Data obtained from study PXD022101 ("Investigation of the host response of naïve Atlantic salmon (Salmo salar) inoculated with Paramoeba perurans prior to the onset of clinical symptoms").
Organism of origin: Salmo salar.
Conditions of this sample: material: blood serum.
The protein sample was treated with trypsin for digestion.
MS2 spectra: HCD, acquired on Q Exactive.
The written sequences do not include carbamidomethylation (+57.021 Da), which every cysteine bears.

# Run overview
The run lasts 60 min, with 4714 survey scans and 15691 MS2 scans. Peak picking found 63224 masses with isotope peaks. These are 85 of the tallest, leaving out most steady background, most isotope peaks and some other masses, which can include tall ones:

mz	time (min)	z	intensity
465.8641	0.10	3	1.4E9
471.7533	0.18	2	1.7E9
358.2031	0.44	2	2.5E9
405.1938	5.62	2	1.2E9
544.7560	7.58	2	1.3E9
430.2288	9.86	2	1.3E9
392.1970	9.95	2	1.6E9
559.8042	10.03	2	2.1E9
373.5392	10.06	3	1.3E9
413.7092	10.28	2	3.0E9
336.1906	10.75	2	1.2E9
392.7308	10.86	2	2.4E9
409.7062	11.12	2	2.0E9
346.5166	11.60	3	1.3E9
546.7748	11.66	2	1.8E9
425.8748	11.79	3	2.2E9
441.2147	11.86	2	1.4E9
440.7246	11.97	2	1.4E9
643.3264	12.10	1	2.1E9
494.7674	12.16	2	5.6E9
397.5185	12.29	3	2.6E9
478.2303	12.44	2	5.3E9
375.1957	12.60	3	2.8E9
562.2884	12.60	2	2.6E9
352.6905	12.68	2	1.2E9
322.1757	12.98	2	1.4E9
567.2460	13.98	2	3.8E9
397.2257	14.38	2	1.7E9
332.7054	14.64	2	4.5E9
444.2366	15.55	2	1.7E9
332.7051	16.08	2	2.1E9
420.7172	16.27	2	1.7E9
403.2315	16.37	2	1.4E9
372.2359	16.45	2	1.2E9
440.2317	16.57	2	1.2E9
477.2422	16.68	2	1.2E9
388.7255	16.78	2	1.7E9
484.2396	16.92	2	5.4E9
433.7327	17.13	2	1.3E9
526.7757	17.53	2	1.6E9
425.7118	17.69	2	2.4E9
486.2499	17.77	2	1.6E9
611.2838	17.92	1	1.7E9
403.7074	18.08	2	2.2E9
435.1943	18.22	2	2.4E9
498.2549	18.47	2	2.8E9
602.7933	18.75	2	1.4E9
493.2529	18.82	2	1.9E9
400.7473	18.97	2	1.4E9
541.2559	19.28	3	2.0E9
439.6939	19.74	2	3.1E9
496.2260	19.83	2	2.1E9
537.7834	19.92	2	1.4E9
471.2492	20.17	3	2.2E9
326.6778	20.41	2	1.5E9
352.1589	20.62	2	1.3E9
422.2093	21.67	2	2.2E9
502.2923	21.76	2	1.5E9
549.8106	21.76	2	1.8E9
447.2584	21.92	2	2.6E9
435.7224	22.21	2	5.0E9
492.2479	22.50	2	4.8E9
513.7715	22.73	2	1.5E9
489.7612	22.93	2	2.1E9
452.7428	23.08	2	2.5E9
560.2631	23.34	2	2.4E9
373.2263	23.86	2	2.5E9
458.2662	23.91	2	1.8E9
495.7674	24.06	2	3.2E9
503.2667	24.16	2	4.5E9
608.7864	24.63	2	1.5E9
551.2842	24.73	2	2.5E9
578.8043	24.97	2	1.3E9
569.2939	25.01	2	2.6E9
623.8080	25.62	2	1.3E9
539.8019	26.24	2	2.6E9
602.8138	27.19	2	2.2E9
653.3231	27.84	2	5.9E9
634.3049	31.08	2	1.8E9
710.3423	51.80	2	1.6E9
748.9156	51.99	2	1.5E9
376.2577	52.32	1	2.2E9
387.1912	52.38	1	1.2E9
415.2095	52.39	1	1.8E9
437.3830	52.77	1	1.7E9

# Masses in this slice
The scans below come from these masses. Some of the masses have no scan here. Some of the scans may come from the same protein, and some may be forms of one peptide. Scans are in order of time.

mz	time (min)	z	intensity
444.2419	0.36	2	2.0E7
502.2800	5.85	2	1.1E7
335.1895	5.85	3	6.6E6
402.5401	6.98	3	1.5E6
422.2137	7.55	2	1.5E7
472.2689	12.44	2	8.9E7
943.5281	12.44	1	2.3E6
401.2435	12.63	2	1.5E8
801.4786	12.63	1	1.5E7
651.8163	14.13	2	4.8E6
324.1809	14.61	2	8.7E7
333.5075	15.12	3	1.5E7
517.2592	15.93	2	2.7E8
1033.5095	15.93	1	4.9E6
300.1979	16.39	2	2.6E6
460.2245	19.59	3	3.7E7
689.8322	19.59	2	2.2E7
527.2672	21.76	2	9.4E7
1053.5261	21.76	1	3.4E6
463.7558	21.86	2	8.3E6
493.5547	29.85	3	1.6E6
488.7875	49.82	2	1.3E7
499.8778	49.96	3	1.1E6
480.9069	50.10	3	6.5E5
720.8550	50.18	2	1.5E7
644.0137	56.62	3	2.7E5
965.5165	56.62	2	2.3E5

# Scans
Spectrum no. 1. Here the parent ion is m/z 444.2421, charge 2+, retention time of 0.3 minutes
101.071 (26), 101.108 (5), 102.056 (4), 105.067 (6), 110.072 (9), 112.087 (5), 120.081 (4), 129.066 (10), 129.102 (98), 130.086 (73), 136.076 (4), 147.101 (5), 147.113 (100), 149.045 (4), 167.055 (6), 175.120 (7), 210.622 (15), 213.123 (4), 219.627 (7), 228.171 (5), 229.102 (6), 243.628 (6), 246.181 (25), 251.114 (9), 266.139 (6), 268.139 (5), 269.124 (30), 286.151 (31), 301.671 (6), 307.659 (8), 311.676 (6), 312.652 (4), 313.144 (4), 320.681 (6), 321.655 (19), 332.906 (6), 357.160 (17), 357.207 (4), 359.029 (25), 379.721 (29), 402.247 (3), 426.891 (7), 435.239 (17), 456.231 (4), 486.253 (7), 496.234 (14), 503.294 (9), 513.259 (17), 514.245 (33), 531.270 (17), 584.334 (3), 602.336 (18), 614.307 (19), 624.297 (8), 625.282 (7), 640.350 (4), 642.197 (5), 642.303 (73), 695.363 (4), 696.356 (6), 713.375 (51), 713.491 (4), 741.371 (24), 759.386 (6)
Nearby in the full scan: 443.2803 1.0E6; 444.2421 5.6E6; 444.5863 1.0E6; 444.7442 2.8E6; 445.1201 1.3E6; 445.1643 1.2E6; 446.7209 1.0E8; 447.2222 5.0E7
Hits:
1. ERPMQVK - strong
Fragment annotation:
m/z 147.113: y1
m/z 246.181: y2
m/z 602.336: y5
m/z 301.671: y5^2+
m/z 379.721: y6^2+
m/z 286.151: b2
m/z 514.245: b4
m/z 642.303: b5
m/z 321.655: b5^2+
m/z 741.371: b6
m/z 129.102: y1-H2O
m/z 130.086: y1-NH3
m/z 228.171: y2-H2O
m/z 268.139: b2-H2O
m/z 269.124: b2-NH3
m/z 496.234: b4-H2O
m/z 624.297: b5-H2O
m/z 625.282: b5-NH3
m/z 312.652: b5-H2O^2+
m/z 313.144: b5-NH3^2+
m/z 102.056: a1
m/z 486.253: a4
m/z 614.307: a5
m/z 713.375: a6
m/z 435.239: parent-H2O^2+
m/z 229.102: int PM
m/z 357.160: int PMQ
m/z 456.231: int PMQV
m/z 513.259: int RPMQ
m/z 101.071: imm(Q)
m/z 101.108: imm(K)
m/z 112.087: imm(R-NH3)

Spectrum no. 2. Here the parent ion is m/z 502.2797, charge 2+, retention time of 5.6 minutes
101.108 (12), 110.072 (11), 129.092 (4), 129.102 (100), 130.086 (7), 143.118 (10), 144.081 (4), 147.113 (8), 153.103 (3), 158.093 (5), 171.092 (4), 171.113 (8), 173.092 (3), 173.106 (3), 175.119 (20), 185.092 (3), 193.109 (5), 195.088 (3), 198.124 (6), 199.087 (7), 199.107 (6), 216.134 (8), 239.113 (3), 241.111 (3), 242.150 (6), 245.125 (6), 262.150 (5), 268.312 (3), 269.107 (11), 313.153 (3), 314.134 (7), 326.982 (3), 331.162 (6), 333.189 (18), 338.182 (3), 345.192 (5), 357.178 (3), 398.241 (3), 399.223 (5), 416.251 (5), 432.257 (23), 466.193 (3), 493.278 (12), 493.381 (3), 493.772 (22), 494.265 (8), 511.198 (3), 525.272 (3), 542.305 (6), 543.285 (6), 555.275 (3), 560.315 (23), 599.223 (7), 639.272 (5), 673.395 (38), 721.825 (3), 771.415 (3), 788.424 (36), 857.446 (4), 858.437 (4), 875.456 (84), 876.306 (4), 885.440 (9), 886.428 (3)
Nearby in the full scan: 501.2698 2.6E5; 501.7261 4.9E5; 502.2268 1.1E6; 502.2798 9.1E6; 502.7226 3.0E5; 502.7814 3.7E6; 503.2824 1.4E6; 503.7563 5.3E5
Hits:
1. KSDLQVASR - very strong
Fragment annotation:
m/z 175.119: y1
m/z 262.150: y2
m/z 333.189: y3
m/z 432.257: y4
m/z 560.315: y5
m/z 673.395: y6
m/z 788.424: y7
m/z 875.456: y8
m/z 216.134: b2
m/z 331.162: b3
m/z 158.093: y1-NH3
m/z 245.125: y2-NH3
m/z 542.305: y5-H2O
m/z 543.285: y5-NH3
m/z 857.446: y8-H2O
m/z 858.437: y8-NH3
m/z 198.124: b2-H2O
m/z 199.107: b2-NH3
m/z 313.153: b3-H2O
m/z 314.134: b3-NH3
m/z 555.275: b5-NH3
m/z 101.108: a1
m/z 493.278: parent-H2O^2+
m/z 493.772: parent-NH3^2+
m/z 143.118: int VA-CO
m/z 171.113: int VA
m/z 242.150: int LQ
m/z 357.178: int DLQ

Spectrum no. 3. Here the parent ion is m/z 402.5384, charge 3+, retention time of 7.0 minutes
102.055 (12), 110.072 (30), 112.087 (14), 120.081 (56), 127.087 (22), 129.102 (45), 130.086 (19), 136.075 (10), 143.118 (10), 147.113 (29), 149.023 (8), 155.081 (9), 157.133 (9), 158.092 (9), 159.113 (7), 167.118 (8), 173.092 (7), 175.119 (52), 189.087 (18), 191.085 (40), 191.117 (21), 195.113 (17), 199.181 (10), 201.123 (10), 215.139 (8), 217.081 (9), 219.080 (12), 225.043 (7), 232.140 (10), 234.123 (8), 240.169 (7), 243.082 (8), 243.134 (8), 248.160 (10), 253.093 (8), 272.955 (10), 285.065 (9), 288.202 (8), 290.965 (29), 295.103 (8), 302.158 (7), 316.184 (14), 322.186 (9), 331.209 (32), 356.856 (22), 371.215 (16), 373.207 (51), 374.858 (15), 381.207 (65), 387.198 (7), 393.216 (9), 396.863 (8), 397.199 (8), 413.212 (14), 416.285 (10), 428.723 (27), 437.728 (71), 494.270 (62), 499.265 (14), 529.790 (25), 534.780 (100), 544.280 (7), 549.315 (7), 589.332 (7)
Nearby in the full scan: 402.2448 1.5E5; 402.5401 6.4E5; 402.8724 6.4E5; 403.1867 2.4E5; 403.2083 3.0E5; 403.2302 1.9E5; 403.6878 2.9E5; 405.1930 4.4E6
Hits:
1. M(ox)ALENSGVGRR - very strong
Fragment annotation:
m/z 175.119: y1
m/z 316.184: y6^2+
m/z 373.207: y7^2+
m/z 437.728: y8^2+
m/z 494.270: y9^2+
m/z 529.790: y10^2+
m/z 219.080: b2
m/z 158.092: y1-NH3
m/z 371.215: y3-NH3
m/z 428.723: y8-H2O^2+
m/z 155.081: b2-CH4SO
m/z 191.085: a2
m/z 381.207: parent-CH4SO^3+
m/z 396.863: parent-NH3^3+
m/z 102.055: imm(E)
m/z 112.087: imm(R-NH3)
m/z 397.199: parent-NH3^3+ 13C

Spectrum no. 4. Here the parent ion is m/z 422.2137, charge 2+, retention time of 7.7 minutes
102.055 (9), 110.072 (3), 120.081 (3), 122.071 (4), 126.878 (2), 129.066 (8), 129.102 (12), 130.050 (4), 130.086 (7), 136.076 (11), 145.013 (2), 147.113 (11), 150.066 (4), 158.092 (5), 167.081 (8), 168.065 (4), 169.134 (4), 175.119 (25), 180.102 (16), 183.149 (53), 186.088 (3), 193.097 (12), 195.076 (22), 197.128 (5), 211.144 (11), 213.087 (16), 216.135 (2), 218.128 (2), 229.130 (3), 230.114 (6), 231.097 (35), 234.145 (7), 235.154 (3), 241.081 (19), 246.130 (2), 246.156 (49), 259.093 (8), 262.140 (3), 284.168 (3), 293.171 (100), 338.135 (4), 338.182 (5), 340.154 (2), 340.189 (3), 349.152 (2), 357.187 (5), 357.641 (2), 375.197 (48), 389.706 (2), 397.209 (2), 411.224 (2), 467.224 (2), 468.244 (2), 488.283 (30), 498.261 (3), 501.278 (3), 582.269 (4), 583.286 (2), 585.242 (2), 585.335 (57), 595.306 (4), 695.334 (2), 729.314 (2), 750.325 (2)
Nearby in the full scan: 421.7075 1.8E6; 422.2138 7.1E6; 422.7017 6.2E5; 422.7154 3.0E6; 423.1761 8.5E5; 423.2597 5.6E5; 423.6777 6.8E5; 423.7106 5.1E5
Hits:
1. EEPIEAR - very strong
Fragment annotation:
m/z 175.119: y1
m/z 246.156: y2
m/z 375.197: y3
m/z 488.283: y4
m/z 585.335: y5
m/z 293.171: y5^2+
m/z 259.093: b2
m/z 158.092: y1-NH3
m/z 229.130: y2-NH3
m/z 357.187: y3-H2O
m/z 284.168: y5-H2O^2+
m/z 241.081: b2-H2O
m/z 338.135: b3-H2O
m/z 102.055: a1
m/z 231.097: a2
m/z 183.149: int PI-CO
m/z 211.144: int PI
m/z 340.189: int EPI
m/z 411.224: int PIEA

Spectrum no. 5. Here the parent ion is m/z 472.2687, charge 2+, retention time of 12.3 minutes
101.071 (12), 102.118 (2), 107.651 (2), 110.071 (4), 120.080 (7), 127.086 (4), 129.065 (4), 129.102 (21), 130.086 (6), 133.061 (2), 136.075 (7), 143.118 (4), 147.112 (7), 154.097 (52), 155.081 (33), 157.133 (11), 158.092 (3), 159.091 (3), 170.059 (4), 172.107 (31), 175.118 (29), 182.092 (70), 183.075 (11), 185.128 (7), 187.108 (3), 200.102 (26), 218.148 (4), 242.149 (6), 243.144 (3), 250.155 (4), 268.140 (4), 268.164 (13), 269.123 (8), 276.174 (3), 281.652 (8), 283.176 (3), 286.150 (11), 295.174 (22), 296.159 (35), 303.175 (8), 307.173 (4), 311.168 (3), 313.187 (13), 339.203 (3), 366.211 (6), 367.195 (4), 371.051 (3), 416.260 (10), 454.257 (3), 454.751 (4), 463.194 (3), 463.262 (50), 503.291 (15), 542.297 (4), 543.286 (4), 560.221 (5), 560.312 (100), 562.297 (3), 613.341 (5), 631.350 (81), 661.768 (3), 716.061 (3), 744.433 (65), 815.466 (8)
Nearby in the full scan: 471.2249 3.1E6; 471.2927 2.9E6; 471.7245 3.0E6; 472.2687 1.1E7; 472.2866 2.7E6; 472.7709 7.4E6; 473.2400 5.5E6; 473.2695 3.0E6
Hits:
1. QALAGSIQR - very strong
Fragment annotation:
m/z 175.118: y1
m/z 303.175: y2
m/z 416.260: y3
m/z 503.291: y4
m/z 560.312: y5
m/z 631.350: y6
m/z 744.433: y7
m/z 815.466: y8
m/z 200.102: b2
m/z 313.187: b3
m/z 158.092: y1-NH3
m/z 286.150: y2-NH3
m/z 243.144: y4-H2O^2+
m/z 542.297: y5-H2O
m/z 543.286: y5-NH3
m/z 613.341: y6-H2O
m/z 307.173: y6-H2O^2+
m/z 182.092: b2-H2O
m/z 183.075: b2-NH3
m/z 295.174: b3-H2O
m/z 296.159: b3-NH3
m/z 366.211: b4-H2O
m/z 367.195: b4-NH3
m/z 101.071: a1
m/z 172.107: a2
m/z 463.262: parent-H2O^2+
m/z 129.065: int AG
m/z 157.133: int AL-CO
m/z 185.128: int AL
m/z 242.149: int IQ

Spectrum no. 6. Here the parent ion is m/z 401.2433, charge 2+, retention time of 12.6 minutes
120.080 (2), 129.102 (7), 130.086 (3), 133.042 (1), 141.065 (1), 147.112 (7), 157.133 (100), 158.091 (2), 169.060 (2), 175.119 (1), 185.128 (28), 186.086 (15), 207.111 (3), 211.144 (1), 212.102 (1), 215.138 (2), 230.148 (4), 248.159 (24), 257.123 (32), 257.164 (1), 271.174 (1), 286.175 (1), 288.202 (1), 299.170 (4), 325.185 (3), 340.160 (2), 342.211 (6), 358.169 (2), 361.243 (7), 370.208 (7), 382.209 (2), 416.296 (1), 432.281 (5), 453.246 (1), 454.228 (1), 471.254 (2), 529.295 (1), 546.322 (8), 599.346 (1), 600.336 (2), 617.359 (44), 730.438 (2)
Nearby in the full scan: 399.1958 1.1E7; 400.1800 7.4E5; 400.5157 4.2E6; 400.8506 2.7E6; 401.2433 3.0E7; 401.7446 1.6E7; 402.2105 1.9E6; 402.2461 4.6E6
Hits:
1. ALANAITK - very strong
Fragment annotation:
m/z 147.112: y1
m/z 248.159: y2
m/z 361.243: y3
m/z 432.281: y4
m/z 546.322: y5
m/z 617.359: y6
m/z 730.438: y7
m/z 185.128: b2
m/z 370.208: b4
m/z 129.102: y1-H2O
m/z 130.086: y1-NH3
m/z 230.148: y2-H2O
m/z 529.295: y5-NH3
m/z 599.346: y6-H2O
m/z 600.336: y6-NH3
m/z 157.133: a2
m/z 342.211: a4
m/z 158.091: int AN-CO
m/z 186.086: int AN
m/z 215.138: int IT
m/z 257.123: int ANA
m/z 286.175: int AIT
m/z 299.170: int LAN

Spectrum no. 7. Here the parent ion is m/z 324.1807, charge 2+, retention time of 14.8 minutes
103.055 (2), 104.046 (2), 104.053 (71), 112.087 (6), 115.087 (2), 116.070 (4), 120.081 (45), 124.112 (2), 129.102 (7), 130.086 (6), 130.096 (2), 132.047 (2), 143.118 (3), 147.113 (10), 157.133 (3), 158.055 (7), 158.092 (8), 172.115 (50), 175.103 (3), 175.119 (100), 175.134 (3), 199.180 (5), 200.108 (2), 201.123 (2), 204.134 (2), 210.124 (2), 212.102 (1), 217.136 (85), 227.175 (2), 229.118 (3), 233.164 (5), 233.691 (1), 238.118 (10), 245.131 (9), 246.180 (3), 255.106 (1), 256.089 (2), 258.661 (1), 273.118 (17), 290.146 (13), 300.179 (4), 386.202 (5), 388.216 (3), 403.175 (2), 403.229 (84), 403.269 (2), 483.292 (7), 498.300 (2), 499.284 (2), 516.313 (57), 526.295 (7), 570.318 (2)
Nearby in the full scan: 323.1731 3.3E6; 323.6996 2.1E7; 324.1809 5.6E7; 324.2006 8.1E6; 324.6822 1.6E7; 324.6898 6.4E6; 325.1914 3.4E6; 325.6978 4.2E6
Hits: unassigned

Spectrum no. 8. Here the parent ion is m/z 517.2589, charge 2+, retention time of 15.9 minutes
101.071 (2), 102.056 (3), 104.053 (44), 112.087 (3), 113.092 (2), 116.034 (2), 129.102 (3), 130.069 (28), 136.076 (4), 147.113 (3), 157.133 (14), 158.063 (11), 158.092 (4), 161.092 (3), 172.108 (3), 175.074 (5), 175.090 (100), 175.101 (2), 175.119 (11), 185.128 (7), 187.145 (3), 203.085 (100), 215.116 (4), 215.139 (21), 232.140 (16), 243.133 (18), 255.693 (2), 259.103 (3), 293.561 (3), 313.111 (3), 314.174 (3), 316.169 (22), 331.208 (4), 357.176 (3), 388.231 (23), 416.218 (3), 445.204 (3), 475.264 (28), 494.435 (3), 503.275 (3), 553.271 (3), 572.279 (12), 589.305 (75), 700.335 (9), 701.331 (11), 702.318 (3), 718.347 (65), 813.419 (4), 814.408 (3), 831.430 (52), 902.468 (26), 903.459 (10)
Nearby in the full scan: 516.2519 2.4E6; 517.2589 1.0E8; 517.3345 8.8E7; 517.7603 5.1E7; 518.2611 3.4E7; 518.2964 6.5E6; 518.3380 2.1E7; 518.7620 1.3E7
Hits:
1. MALENSGVGR - very strong
Fragment annotation:
m/z 175.119: y1
m/z 232.140: y2
m/z 331.208: y3
m/z 388.231: y4
m/z 475.264: y5
m/z 589.305: y6
m/z 718.347: y7
m/z 831.430: y8
m/z 416.218: y8^2+
m/z 902.468: y9
m/z 203.085: b2
m/z 316.169: b3
m/z 158.092: y1-NH3
m/z 215.116: y2-NH3
m/z 572.279: y6-NH3
m/z 700.335: y7-H2O
m/z 813.419: y8-H2O
m/z 814.408: y8-NH3
m/z 175.090: a2
m/z 157.133: int AL-CO
m/z 185.128: int AL
m/z 215.139: int LE-CO
m/z 243.133: int LE
m/z 259.103: int NSG
m/z 357.176: int LEN
m/z 102.056: imm(E)
m/z 104.053: imm(M)
m/z 112.087: imm(R-NH3)

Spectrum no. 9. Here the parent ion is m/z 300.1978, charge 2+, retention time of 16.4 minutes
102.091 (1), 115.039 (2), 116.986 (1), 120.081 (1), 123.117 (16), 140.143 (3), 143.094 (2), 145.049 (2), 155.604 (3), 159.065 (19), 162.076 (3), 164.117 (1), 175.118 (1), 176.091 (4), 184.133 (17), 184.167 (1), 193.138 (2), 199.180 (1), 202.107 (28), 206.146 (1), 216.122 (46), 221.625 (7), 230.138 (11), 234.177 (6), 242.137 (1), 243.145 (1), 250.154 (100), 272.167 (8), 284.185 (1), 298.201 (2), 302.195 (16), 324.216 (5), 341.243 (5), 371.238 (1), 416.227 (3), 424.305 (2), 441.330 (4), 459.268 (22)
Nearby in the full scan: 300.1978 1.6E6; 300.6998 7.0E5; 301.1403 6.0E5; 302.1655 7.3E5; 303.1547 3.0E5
Hits: unidentified

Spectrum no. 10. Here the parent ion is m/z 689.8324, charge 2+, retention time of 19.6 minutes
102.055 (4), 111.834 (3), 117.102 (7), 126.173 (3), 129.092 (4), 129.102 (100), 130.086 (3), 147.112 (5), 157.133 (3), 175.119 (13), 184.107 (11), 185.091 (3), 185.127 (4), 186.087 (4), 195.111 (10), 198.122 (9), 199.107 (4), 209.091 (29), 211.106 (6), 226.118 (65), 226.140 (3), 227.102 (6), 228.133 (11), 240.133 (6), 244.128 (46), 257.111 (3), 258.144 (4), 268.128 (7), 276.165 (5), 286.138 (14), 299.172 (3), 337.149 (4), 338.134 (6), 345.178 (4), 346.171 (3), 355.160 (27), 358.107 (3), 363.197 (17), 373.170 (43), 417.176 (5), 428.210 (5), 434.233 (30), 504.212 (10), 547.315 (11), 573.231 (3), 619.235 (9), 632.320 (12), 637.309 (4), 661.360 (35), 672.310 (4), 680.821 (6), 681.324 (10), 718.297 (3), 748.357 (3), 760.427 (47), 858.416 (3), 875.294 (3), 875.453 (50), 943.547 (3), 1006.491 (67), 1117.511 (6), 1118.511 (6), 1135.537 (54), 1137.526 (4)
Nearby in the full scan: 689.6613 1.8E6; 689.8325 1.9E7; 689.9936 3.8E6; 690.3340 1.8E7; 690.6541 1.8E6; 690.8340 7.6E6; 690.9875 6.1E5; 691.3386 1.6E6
Hits:
1. DKEMDVNIASTR - very strong
Fragment annotation:
m/z 175.119: y1
m/z 276.165: y2
m/z 363.197: y3
m/z 434.233: y4
m/z 547.315: y5
m/z 661.360: y6
m/z 760.427: y7
m/z 875.453: y8
m/z 1006.491: y9
m/z 1135.537: y10
m/z 632.320: y11^2+
m/z 244.128: b2
m/z 373.170: b3
m/z 504.212: b4
m/z 619.235: b5
m/z 718.297: b6
m/z 346.171: y3-NH3
m/z 1118.511: y10-NH3
m/z 226.118: b2-H2O
m/z 227.102: b2-NH3
m/z 355.160: b3-H2O
m/z 345.178: a3
m/z 680.821: parent-H2O^2+
m/z 681.324: parent-NH3^2+
m/z 157.133: int IA-CO
m/z 185.127: int IA
m/z 228.133: int NI
m/z 240.133: int KE-H2O
m/z 258.144: int KE
m/z 299.172: int NIA
m/z 102.055: imm(E)

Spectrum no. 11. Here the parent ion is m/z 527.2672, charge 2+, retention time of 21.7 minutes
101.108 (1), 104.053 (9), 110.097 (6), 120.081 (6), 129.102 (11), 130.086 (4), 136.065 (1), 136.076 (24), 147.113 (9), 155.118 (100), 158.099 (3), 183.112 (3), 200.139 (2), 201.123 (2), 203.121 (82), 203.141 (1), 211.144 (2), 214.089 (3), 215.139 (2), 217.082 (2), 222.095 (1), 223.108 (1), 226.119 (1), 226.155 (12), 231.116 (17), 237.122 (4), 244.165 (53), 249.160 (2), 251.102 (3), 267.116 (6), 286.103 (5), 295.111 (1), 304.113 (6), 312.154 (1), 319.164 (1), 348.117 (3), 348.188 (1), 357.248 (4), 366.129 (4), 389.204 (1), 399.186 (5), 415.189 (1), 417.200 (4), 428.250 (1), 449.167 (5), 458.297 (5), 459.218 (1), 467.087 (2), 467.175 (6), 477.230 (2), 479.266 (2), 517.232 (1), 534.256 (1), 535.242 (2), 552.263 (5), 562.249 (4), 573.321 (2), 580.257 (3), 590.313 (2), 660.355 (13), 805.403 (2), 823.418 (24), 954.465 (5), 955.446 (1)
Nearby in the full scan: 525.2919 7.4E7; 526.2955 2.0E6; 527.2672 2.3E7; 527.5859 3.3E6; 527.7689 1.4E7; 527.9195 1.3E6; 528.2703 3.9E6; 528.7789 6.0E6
Hits:
1. VMYSDTLPK - very strong
Fragment annotation:
m/z 147.113: y1
m/z 244.165: y2
m/z 357.248: y3
m/z 458.297: y4
m/z 573.321: y5
m/z 660.355: y6
m/z 823.418: y7
m/z 954.465: y8
m/z 231.116: b2
m/z 129.102: y1-H2O
m/z 130.086: y1-NH3
m/z 226.155: y2-H2O
m/z 805.403: y7-H2O
m/z 203.121: a2
m/z 211.144: int LP
m/z 215.139: int TL
m/z 217.082: int DT
m/z 223.108: int YS-CO
m/z 251.102: int YS
m/z 267.116: int MY-CO
m/z 286.103: int SDT-H2O
m/z 295.111: int MY
m/z 304.113: int SDT
m/z 348.117: int YSD-H2O
m/z 366.129: int YSD
m/z 417.200: int SDTL
m/z 467.175: int YSDT
m/z 101.108: imm(K)
m/z 104.053: imm(M)
m/z 136.076: imm(Y)

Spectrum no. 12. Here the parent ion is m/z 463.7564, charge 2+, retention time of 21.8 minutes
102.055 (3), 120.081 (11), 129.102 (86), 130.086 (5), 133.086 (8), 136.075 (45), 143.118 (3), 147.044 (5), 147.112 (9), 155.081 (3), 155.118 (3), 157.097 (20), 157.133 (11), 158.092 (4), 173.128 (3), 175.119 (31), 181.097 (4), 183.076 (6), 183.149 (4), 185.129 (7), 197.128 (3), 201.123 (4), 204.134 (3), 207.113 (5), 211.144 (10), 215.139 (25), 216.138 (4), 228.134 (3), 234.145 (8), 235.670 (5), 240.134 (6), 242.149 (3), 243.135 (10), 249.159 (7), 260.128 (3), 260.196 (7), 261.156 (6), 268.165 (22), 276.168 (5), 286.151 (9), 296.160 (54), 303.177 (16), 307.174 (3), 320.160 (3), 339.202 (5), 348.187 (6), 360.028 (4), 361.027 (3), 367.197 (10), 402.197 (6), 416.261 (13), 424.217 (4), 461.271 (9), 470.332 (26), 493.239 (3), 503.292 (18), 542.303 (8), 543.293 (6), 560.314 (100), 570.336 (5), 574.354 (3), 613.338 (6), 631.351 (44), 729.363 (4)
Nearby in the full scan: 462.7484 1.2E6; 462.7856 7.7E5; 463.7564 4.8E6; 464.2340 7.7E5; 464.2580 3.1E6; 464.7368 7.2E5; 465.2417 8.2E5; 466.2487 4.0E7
Against scan 5, the neutral mass is about 17.02 Da lighter. The peaks in common include scan 5's y1, y2, y3, y4, y5 and y6. Moved by the same mass: that scan's b2 to 183.076, b3 to 296.160.
Hits:
1. (pyro)-QALAGSIQR - very strong
Fragment annotation:
m/z 175.119: y1
m/z 303.177: y2
m/z 416.261: y3
m/z 503.292: y4
m/z 560.314: y5
m/z 631.351: y6
m/z 183.076: b2
m/z 296.160: b3
m/z 367.197: b4
m/z 424.217: b5
m/z 158.092: y1-NH3
m/z 286.151: y2-NH3
m/z 542.303: y5-H2O
m/z 543.293: y5-NH3
m/z 613.338: y6-H2O
m/z 307.174: y6-H2O^2+
m/z 493.239: b6-H2O
m/z 155.081: a2
m/z 268.165: a3
m/z 339.202: a4
m/z 157.133: int AL-CO
m/z 173.128: int SI-CO
m/z 185.129: int AL
m/z 201.123: int SI
m/z 242.149: int IQ

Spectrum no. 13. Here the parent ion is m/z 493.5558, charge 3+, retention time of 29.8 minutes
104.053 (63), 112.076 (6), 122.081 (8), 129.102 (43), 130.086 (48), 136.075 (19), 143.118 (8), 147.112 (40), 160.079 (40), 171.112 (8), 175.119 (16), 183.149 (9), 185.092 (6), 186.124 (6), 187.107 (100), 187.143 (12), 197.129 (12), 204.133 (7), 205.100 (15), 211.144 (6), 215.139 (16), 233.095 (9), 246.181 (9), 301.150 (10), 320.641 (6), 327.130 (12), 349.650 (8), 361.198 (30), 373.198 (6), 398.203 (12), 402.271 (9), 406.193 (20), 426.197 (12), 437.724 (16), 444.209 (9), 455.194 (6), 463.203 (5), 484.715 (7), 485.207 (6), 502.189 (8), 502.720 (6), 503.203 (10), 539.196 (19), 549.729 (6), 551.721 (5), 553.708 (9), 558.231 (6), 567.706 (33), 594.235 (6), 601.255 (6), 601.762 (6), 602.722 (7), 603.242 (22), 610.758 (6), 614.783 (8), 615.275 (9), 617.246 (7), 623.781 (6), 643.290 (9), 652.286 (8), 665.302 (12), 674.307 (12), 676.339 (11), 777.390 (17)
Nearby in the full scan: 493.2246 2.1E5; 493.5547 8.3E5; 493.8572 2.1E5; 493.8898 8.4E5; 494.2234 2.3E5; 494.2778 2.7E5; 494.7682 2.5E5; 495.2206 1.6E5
Hits:
1. MTIEGQTYDGVVK with a calcium ion in place of two protons (+37.947 Da); the site is not settled - strong
Fragment annotation:
m/z 147.112: y1
m/z 246.181: y2
m/z 402.271: y4
m/z 502.720: y9^2+
m/z 623.781: y11^2+
m/z 674.307: y12^2+
m/z 233.095: b2
m/z 129.102: y1-H2O
m/z 130.086: y1-NH3
m/z 558.231: y10-H2O^2+
m/z 614.783: y11-H2O^2+
m/z 615.275: y11-NH3^2+
m/z 665.302: y12-H2O^2+
m/z 205.100: a2
m/z 104.053: imm(M)
m/z 136.075: imm(Y)

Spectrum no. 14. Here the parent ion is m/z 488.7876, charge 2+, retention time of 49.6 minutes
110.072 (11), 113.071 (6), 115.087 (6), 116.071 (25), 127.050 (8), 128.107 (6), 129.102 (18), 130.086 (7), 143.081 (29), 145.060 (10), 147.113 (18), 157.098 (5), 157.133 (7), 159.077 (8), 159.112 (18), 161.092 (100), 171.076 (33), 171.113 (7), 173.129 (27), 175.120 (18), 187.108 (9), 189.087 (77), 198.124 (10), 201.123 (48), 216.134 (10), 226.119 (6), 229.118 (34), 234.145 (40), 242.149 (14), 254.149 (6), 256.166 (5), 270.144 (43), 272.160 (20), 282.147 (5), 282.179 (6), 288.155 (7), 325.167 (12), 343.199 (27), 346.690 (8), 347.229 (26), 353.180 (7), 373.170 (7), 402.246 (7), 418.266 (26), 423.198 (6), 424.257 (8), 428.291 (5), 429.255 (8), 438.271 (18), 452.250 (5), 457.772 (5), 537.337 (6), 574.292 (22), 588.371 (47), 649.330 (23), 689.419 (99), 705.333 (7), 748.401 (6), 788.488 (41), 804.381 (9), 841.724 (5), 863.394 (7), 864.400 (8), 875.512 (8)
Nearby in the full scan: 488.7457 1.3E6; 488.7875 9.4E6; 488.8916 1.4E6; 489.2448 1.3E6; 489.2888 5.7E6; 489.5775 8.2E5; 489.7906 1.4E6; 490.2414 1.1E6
Hits:
1. TSVTVAALSK - very strong
Fragment annotation:
m/z 147.113: y1
m/z 234.145: y2
m/z 347.229: y3
m/z 418.266: y4
m/z 588.371: y6
m/z 689.419: y7
m/z 788.488: y8
m/z 875.512: y9
m/z 189.087: b2
m/z 288.155: b3
m/z 129.102: y1-H2O
m/z 130.086: y1-NH3
m/z 216.134: y2-H2O
m/z 429.255: y9-H2O^2+
m/z 171.076: b2-H2O
m/z 270.144: b3-H2O
m/z 161.092: a2
m/z 115.087: int AA-CO
m/z 143.081: int AA
m/z 159.112: int SV-CO
m/z 171.113: int VA
m/z 173.129: int VT-CO
m/z 187.108: int SV
m/z 201.123: int VT
m/z 242.149: int VAA
m/z 254.149: int TVA-H2O
m/z 256.166: int AAL
m/z 272.160: int TVA
m/z 343.199: int TVAA

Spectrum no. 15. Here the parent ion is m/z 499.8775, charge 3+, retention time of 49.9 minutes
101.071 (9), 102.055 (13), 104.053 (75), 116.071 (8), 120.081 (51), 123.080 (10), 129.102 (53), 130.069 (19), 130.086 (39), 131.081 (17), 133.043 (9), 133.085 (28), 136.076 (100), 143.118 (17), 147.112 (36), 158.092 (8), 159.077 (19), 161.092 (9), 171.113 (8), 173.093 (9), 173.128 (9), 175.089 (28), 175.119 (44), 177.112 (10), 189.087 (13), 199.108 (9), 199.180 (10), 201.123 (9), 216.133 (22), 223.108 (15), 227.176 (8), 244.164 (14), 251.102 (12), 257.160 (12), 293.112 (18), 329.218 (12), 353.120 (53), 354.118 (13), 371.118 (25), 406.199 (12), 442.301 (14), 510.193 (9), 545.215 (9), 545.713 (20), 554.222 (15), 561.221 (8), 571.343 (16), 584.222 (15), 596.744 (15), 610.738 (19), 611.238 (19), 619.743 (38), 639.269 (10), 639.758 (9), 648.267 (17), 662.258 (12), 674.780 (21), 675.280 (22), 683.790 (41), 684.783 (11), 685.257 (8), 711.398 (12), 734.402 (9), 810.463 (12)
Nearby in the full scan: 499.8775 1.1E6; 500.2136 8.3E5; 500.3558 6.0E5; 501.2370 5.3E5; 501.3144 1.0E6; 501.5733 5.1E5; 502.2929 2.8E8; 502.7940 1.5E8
Hits:
1. TTSHSSDTSPTNPK with a potassium ion in place of a proton (+37.956 Da); the site is not settled - weak
Fragment annotation:
m/z 147.112: y1
m/z 244.164: y2
m/z 648.267: y12^2+
m/z 129.102: y1-H2O
m/z 130.086: y1-NH3
m/z 639.269: y12-H2O^2+
m/z 639.758: y12-NH3^2+

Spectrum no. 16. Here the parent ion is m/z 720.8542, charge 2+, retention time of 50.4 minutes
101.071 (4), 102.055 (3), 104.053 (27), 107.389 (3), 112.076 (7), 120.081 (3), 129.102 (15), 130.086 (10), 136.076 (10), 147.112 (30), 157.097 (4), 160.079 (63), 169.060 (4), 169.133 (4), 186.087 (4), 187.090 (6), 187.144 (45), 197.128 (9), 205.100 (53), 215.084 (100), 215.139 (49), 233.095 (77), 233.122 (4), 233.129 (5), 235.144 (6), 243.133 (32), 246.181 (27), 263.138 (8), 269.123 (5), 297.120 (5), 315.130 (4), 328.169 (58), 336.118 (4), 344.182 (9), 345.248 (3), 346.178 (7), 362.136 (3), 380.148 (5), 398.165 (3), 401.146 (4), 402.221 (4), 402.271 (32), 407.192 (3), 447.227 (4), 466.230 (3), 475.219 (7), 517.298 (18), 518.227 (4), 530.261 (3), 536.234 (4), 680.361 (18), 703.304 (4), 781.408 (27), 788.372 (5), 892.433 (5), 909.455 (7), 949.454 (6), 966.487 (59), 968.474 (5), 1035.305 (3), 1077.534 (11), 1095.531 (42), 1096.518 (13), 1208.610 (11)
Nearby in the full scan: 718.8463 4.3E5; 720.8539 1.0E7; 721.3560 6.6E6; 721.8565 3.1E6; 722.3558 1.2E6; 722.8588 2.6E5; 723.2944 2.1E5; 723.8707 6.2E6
Compared with scan 13, the neutral mass is about 37.95 Da lighter. Shared peaks include that scan's b2, y1, y2 and y4.
Hits:
1. MTIEGQTYDGVVK - very strong
Fragment annotation:
m/z 147.112: y1
m/z 246.181: y2
m/z 345.248: y3
m/z 402.271: y4
m/z 517.298: y5
m/z 680.361: y6
m/z 781.408: y7
m/z 966.487: y9
m/z 1095.531: y10
m/z 1208.610: y11
m/z 233.095: b2
m/z 346.178: b3
m/z 475.219: b4
m/z 129.102: y1-H2O
m/z 130.086: y1-NH3
m/z 892.433: y8-NH3
m/z 949.454: y9-NH3
m/z 215.084: b2-H2O
m/z 328.169: b3-H2O
m/z 205.100: a2
m/z 447.227: a4
m/z 157.097: int GV
m/z 186.087: int GQ
m/z 187.144: int TI-CO
m/z 197.128: int TI-H2O
m/z 215.139: int TI
m/z 243.133: int IE
m/z 297.120: int EGQ-H2O
m/z 315.130: int EGQ
m/z 336.118: int YDG
m/z 344.182: int TIE
m/z 101.071: imm(Q)
m/z 102.055: imm(E)
m/z 104.053: imm(M)
m/z 136.076: imm(Y)

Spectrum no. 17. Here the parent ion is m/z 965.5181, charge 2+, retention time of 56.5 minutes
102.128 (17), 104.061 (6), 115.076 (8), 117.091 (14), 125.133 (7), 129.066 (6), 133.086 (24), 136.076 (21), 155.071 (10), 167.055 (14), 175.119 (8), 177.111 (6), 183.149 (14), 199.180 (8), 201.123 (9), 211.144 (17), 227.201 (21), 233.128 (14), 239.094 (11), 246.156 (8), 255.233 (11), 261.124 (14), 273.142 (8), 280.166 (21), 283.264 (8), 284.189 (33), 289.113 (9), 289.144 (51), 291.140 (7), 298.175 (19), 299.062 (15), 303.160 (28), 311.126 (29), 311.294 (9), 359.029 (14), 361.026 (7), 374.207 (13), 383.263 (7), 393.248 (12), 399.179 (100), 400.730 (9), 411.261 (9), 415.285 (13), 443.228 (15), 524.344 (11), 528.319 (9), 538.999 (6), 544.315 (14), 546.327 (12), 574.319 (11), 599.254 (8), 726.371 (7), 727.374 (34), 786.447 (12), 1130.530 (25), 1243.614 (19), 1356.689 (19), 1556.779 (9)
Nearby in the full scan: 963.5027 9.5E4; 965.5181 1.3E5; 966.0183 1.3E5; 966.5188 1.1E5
Hits:
1. YPLSLLIDNDLEAQVAR - very strong
Fragment annotation:
m/z 175.119: y1
m/z 246.156: y2
m/z 544.315: y5
m/z 786.447: y7
m/z 1130.530: y10
m/z 1243.614: y11
m/z 1356.689: y12
m/z 261.124: b2
m/z 374.207: b3
m/z 574.319: b5
m/z 443.228: b4-H2O
m/z 233.128: a2
m/z 546.327: a5
m/z 280.166: int PLS-H2O
m/z 298.175: int PLS
m/z 411.261: int PLSL
m/z 524.344: int PLSLL
m/z 136.076: imm(Y)

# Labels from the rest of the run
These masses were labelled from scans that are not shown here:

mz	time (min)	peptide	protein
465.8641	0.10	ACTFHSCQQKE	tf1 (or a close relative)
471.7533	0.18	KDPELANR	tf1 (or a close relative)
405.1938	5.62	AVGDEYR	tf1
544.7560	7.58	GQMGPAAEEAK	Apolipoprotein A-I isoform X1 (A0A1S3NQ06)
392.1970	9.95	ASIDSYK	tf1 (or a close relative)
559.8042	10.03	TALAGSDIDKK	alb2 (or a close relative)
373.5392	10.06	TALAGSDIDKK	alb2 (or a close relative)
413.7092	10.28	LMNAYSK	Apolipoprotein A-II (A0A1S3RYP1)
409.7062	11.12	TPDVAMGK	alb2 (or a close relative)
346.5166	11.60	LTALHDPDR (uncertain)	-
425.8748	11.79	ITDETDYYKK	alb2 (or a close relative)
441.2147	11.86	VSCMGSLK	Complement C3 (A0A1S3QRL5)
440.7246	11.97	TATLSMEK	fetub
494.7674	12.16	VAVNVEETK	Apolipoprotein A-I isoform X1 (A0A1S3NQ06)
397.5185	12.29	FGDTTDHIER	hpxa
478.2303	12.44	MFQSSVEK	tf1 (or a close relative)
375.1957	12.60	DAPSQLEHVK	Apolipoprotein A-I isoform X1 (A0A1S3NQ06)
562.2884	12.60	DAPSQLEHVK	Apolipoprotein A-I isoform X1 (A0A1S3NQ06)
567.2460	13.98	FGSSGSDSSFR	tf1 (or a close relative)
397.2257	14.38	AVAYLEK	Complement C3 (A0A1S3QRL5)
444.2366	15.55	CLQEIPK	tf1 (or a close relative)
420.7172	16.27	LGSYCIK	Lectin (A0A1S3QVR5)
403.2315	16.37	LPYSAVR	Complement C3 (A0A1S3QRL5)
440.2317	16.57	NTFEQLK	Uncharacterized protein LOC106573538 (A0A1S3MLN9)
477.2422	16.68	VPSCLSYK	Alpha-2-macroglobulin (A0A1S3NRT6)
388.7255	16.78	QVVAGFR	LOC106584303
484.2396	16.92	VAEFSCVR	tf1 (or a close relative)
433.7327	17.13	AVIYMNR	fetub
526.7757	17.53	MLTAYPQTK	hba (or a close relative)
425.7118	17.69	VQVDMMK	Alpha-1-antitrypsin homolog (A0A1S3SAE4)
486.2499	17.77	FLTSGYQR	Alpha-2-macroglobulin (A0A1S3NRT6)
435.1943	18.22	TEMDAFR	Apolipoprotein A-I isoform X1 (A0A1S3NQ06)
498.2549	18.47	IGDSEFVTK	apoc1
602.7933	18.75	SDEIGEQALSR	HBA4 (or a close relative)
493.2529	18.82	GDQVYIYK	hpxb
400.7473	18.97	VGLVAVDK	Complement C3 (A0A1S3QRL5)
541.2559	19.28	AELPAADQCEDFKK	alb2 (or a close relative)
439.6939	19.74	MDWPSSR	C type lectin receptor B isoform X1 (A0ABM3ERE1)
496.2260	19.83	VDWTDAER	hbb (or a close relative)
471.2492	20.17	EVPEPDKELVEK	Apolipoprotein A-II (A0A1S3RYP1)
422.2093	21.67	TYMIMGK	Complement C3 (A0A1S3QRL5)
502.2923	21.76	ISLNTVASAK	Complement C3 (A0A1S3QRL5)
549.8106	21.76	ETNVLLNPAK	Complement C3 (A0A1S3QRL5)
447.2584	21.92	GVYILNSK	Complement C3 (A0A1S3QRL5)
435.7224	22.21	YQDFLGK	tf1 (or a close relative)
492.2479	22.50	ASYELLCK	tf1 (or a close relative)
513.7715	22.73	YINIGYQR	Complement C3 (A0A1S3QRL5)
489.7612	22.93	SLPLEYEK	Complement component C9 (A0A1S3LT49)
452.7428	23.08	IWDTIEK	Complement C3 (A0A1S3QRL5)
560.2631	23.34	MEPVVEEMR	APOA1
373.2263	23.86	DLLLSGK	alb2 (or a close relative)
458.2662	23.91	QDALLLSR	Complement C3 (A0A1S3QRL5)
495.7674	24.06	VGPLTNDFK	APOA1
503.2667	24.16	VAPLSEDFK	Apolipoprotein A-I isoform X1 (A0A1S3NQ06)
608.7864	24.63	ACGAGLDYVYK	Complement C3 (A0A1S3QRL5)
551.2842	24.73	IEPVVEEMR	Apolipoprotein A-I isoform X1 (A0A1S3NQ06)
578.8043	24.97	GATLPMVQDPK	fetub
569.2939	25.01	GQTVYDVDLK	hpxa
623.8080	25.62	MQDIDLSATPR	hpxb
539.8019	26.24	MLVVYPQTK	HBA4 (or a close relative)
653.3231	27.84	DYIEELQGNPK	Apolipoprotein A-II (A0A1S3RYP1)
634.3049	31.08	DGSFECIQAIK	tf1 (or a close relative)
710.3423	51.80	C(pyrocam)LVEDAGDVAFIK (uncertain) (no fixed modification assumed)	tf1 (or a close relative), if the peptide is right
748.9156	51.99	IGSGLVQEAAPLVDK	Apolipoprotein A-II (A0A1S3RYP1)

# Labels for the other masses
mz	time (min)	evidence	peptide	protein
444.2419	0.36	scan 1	ERPMQVK	Alpha-2-antiplasmin isoform X1 (A0ABM3DLQ9)
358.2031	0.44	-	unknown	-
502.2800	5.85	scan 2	KSDLQVASR	Alpha-2-antiplasmin isoform X1 (A0ABM3DLQ9)
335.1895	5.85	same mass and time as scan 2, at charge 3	KSDLQVASR	Alpha-2-antiplasmin isoform X1 (A0ABM3DLQ9)
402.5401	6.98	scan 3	M(ox)ALENSGVGRR	Inter-alpha-trypsin inhibitor heavy chain H3 isoform X1 (A0A1S3L906)
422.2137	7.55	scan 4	EEPIEAR	Inter-alpha-trypsin inhibitor heavy chain H3 isoform X1 (A0A1S3L906)
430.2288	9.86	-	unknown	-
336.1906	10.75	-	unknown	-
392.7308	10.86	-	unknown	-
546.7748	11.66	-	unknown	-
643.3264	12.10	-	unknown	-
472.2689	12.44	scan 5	QALAGSIQR	Alpha-2-antiplasmin isoform X1 (A0ABM3DLQ9)
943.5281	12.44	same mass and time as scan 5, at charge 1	QALAGSIQR	Alpha-2-antiplasmin isoform X1 (A0ABM3DLQ9)
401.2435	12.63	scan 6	ALANAITK	Inter-alpha-trypsin inhibitor heavy chain H3 isoform X1 (A0A1S3L906)
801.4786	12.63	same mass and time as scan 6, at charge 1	ALANAITK	Inter-alpha-trypsin inhibitor heavy chain H3 isoform X1 (A0A1S3L906)
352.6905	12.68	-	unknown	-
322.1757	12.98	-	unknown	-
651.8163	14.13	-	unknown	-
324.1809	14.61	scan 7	unknown	-
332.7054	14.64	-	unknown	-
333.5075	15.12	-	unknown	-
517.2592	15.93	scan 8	MALENSGVGR	Inter-alpha-trypsin inhibitor heavy chain H3 isoform X1 (A0A1S3L906)
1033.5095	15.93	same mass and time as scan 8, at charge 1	MALENSGVGR	Inter-alpha-trypsin inhibitor heavy chain H3 isoform X1 (A0A1S3L906)
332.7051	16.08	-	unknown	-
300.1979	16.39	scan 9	unknown	-
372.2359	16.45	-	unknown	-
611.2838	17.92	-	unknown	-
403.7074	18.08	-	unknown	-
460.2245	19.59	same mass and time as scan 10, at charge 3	DKEMDVNIASTR	Inter-alpha-trypsin inhibitor heavy chain H3 isoform X1 (A0A1S3L906)
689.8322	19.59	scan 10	DKEMDVNIASTR	Inter-alpha-trypsin inhibitor heavy chain H3 isoform X1 (A0A1S3L906)
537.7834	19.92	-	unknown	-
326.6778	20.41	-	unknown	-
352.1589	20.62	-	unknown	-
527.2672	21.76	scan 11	VMYSDTLPK	Inter-alpha-trypsin inhibitor heavy chain H3 isoform X1 (A0A1S3L906)
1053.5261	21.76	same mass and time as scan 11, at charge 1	VMYSDTLPK	Inter-alpha-trypsin inhibitor heavy chain H3 isoform X1 (A0A1S3L906)
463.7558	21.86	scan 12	(pyro)-QALAGSIQR	Alpha-2-antiplasmin isoform X1 (A0ABM3DLQ9)
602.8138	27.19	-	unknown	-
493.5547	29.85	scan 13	MTIEGQTYDGVVK + a calcium ion in place of two protons (+37.947 Da) (site open)	Inter-alpha-trypsin inhibitor heavy chain H3 isoform X1 (A0A1S3L906)
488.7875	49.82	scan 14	TSVTVAALSK	Inter-alpha-trypsin inhibitor heavy chain H3 isoform X1 (A0A1S3L906)
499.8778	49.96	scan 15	TTSHSSDTSPTNPK + a potassium ion in place of a proton (+37.956 Da) (site open) (only a guess)	Uncharacterized protein isoform X1 (A0A1S3RX97), if the peptide is right
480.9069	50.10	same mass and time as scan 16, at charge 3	MTIEGQTYDGVVK	Inter-alpha-trypsin inhibitor heavy chain H3 isoform X1 (A0A1S3L906)
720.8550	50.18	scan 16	MTIEGQTYDGVVK	Inter-alpha-trypsin inhibitor heavy chain H3 isoform X1 (A0A1S3L906)
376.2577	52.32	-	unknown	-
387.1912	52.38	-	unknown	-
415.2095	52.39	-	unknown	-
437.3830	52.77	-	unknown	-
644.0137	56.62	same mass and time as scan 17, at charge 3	YPLSLLIDNDLEAQVAR	Alpha-2-antiplasmin isoform X1 (A0ABM3DLQ9)
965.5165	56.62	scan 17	YPLSLLIDNDLEAQVAR	Alpha-2-antiplasmin isoform X1 (A0ABM3DLQ9)

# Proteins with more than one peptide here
- Scans 1, 2, 5, 12 and 17: 4 peptides of Alpha-2-antiplasmin isoform X1 (LOC106581172, A0ABM3DLQ9). These scans cover residues 107-115, 184-192, 295-311 and 351-357 of its 497 residues.
- Scans 3, 4, 6, 8, 10, 11, 13, 14 and 16: 8 peptides of Inter-alpha-trypsin inhibitor heavy chain H3 isoform X1 (LOC106565161, A0A1S3L906). These scans cover residues 81-93, 127-136, 194-201, 421-431, 508-523 and 801-812 of its 908 residues.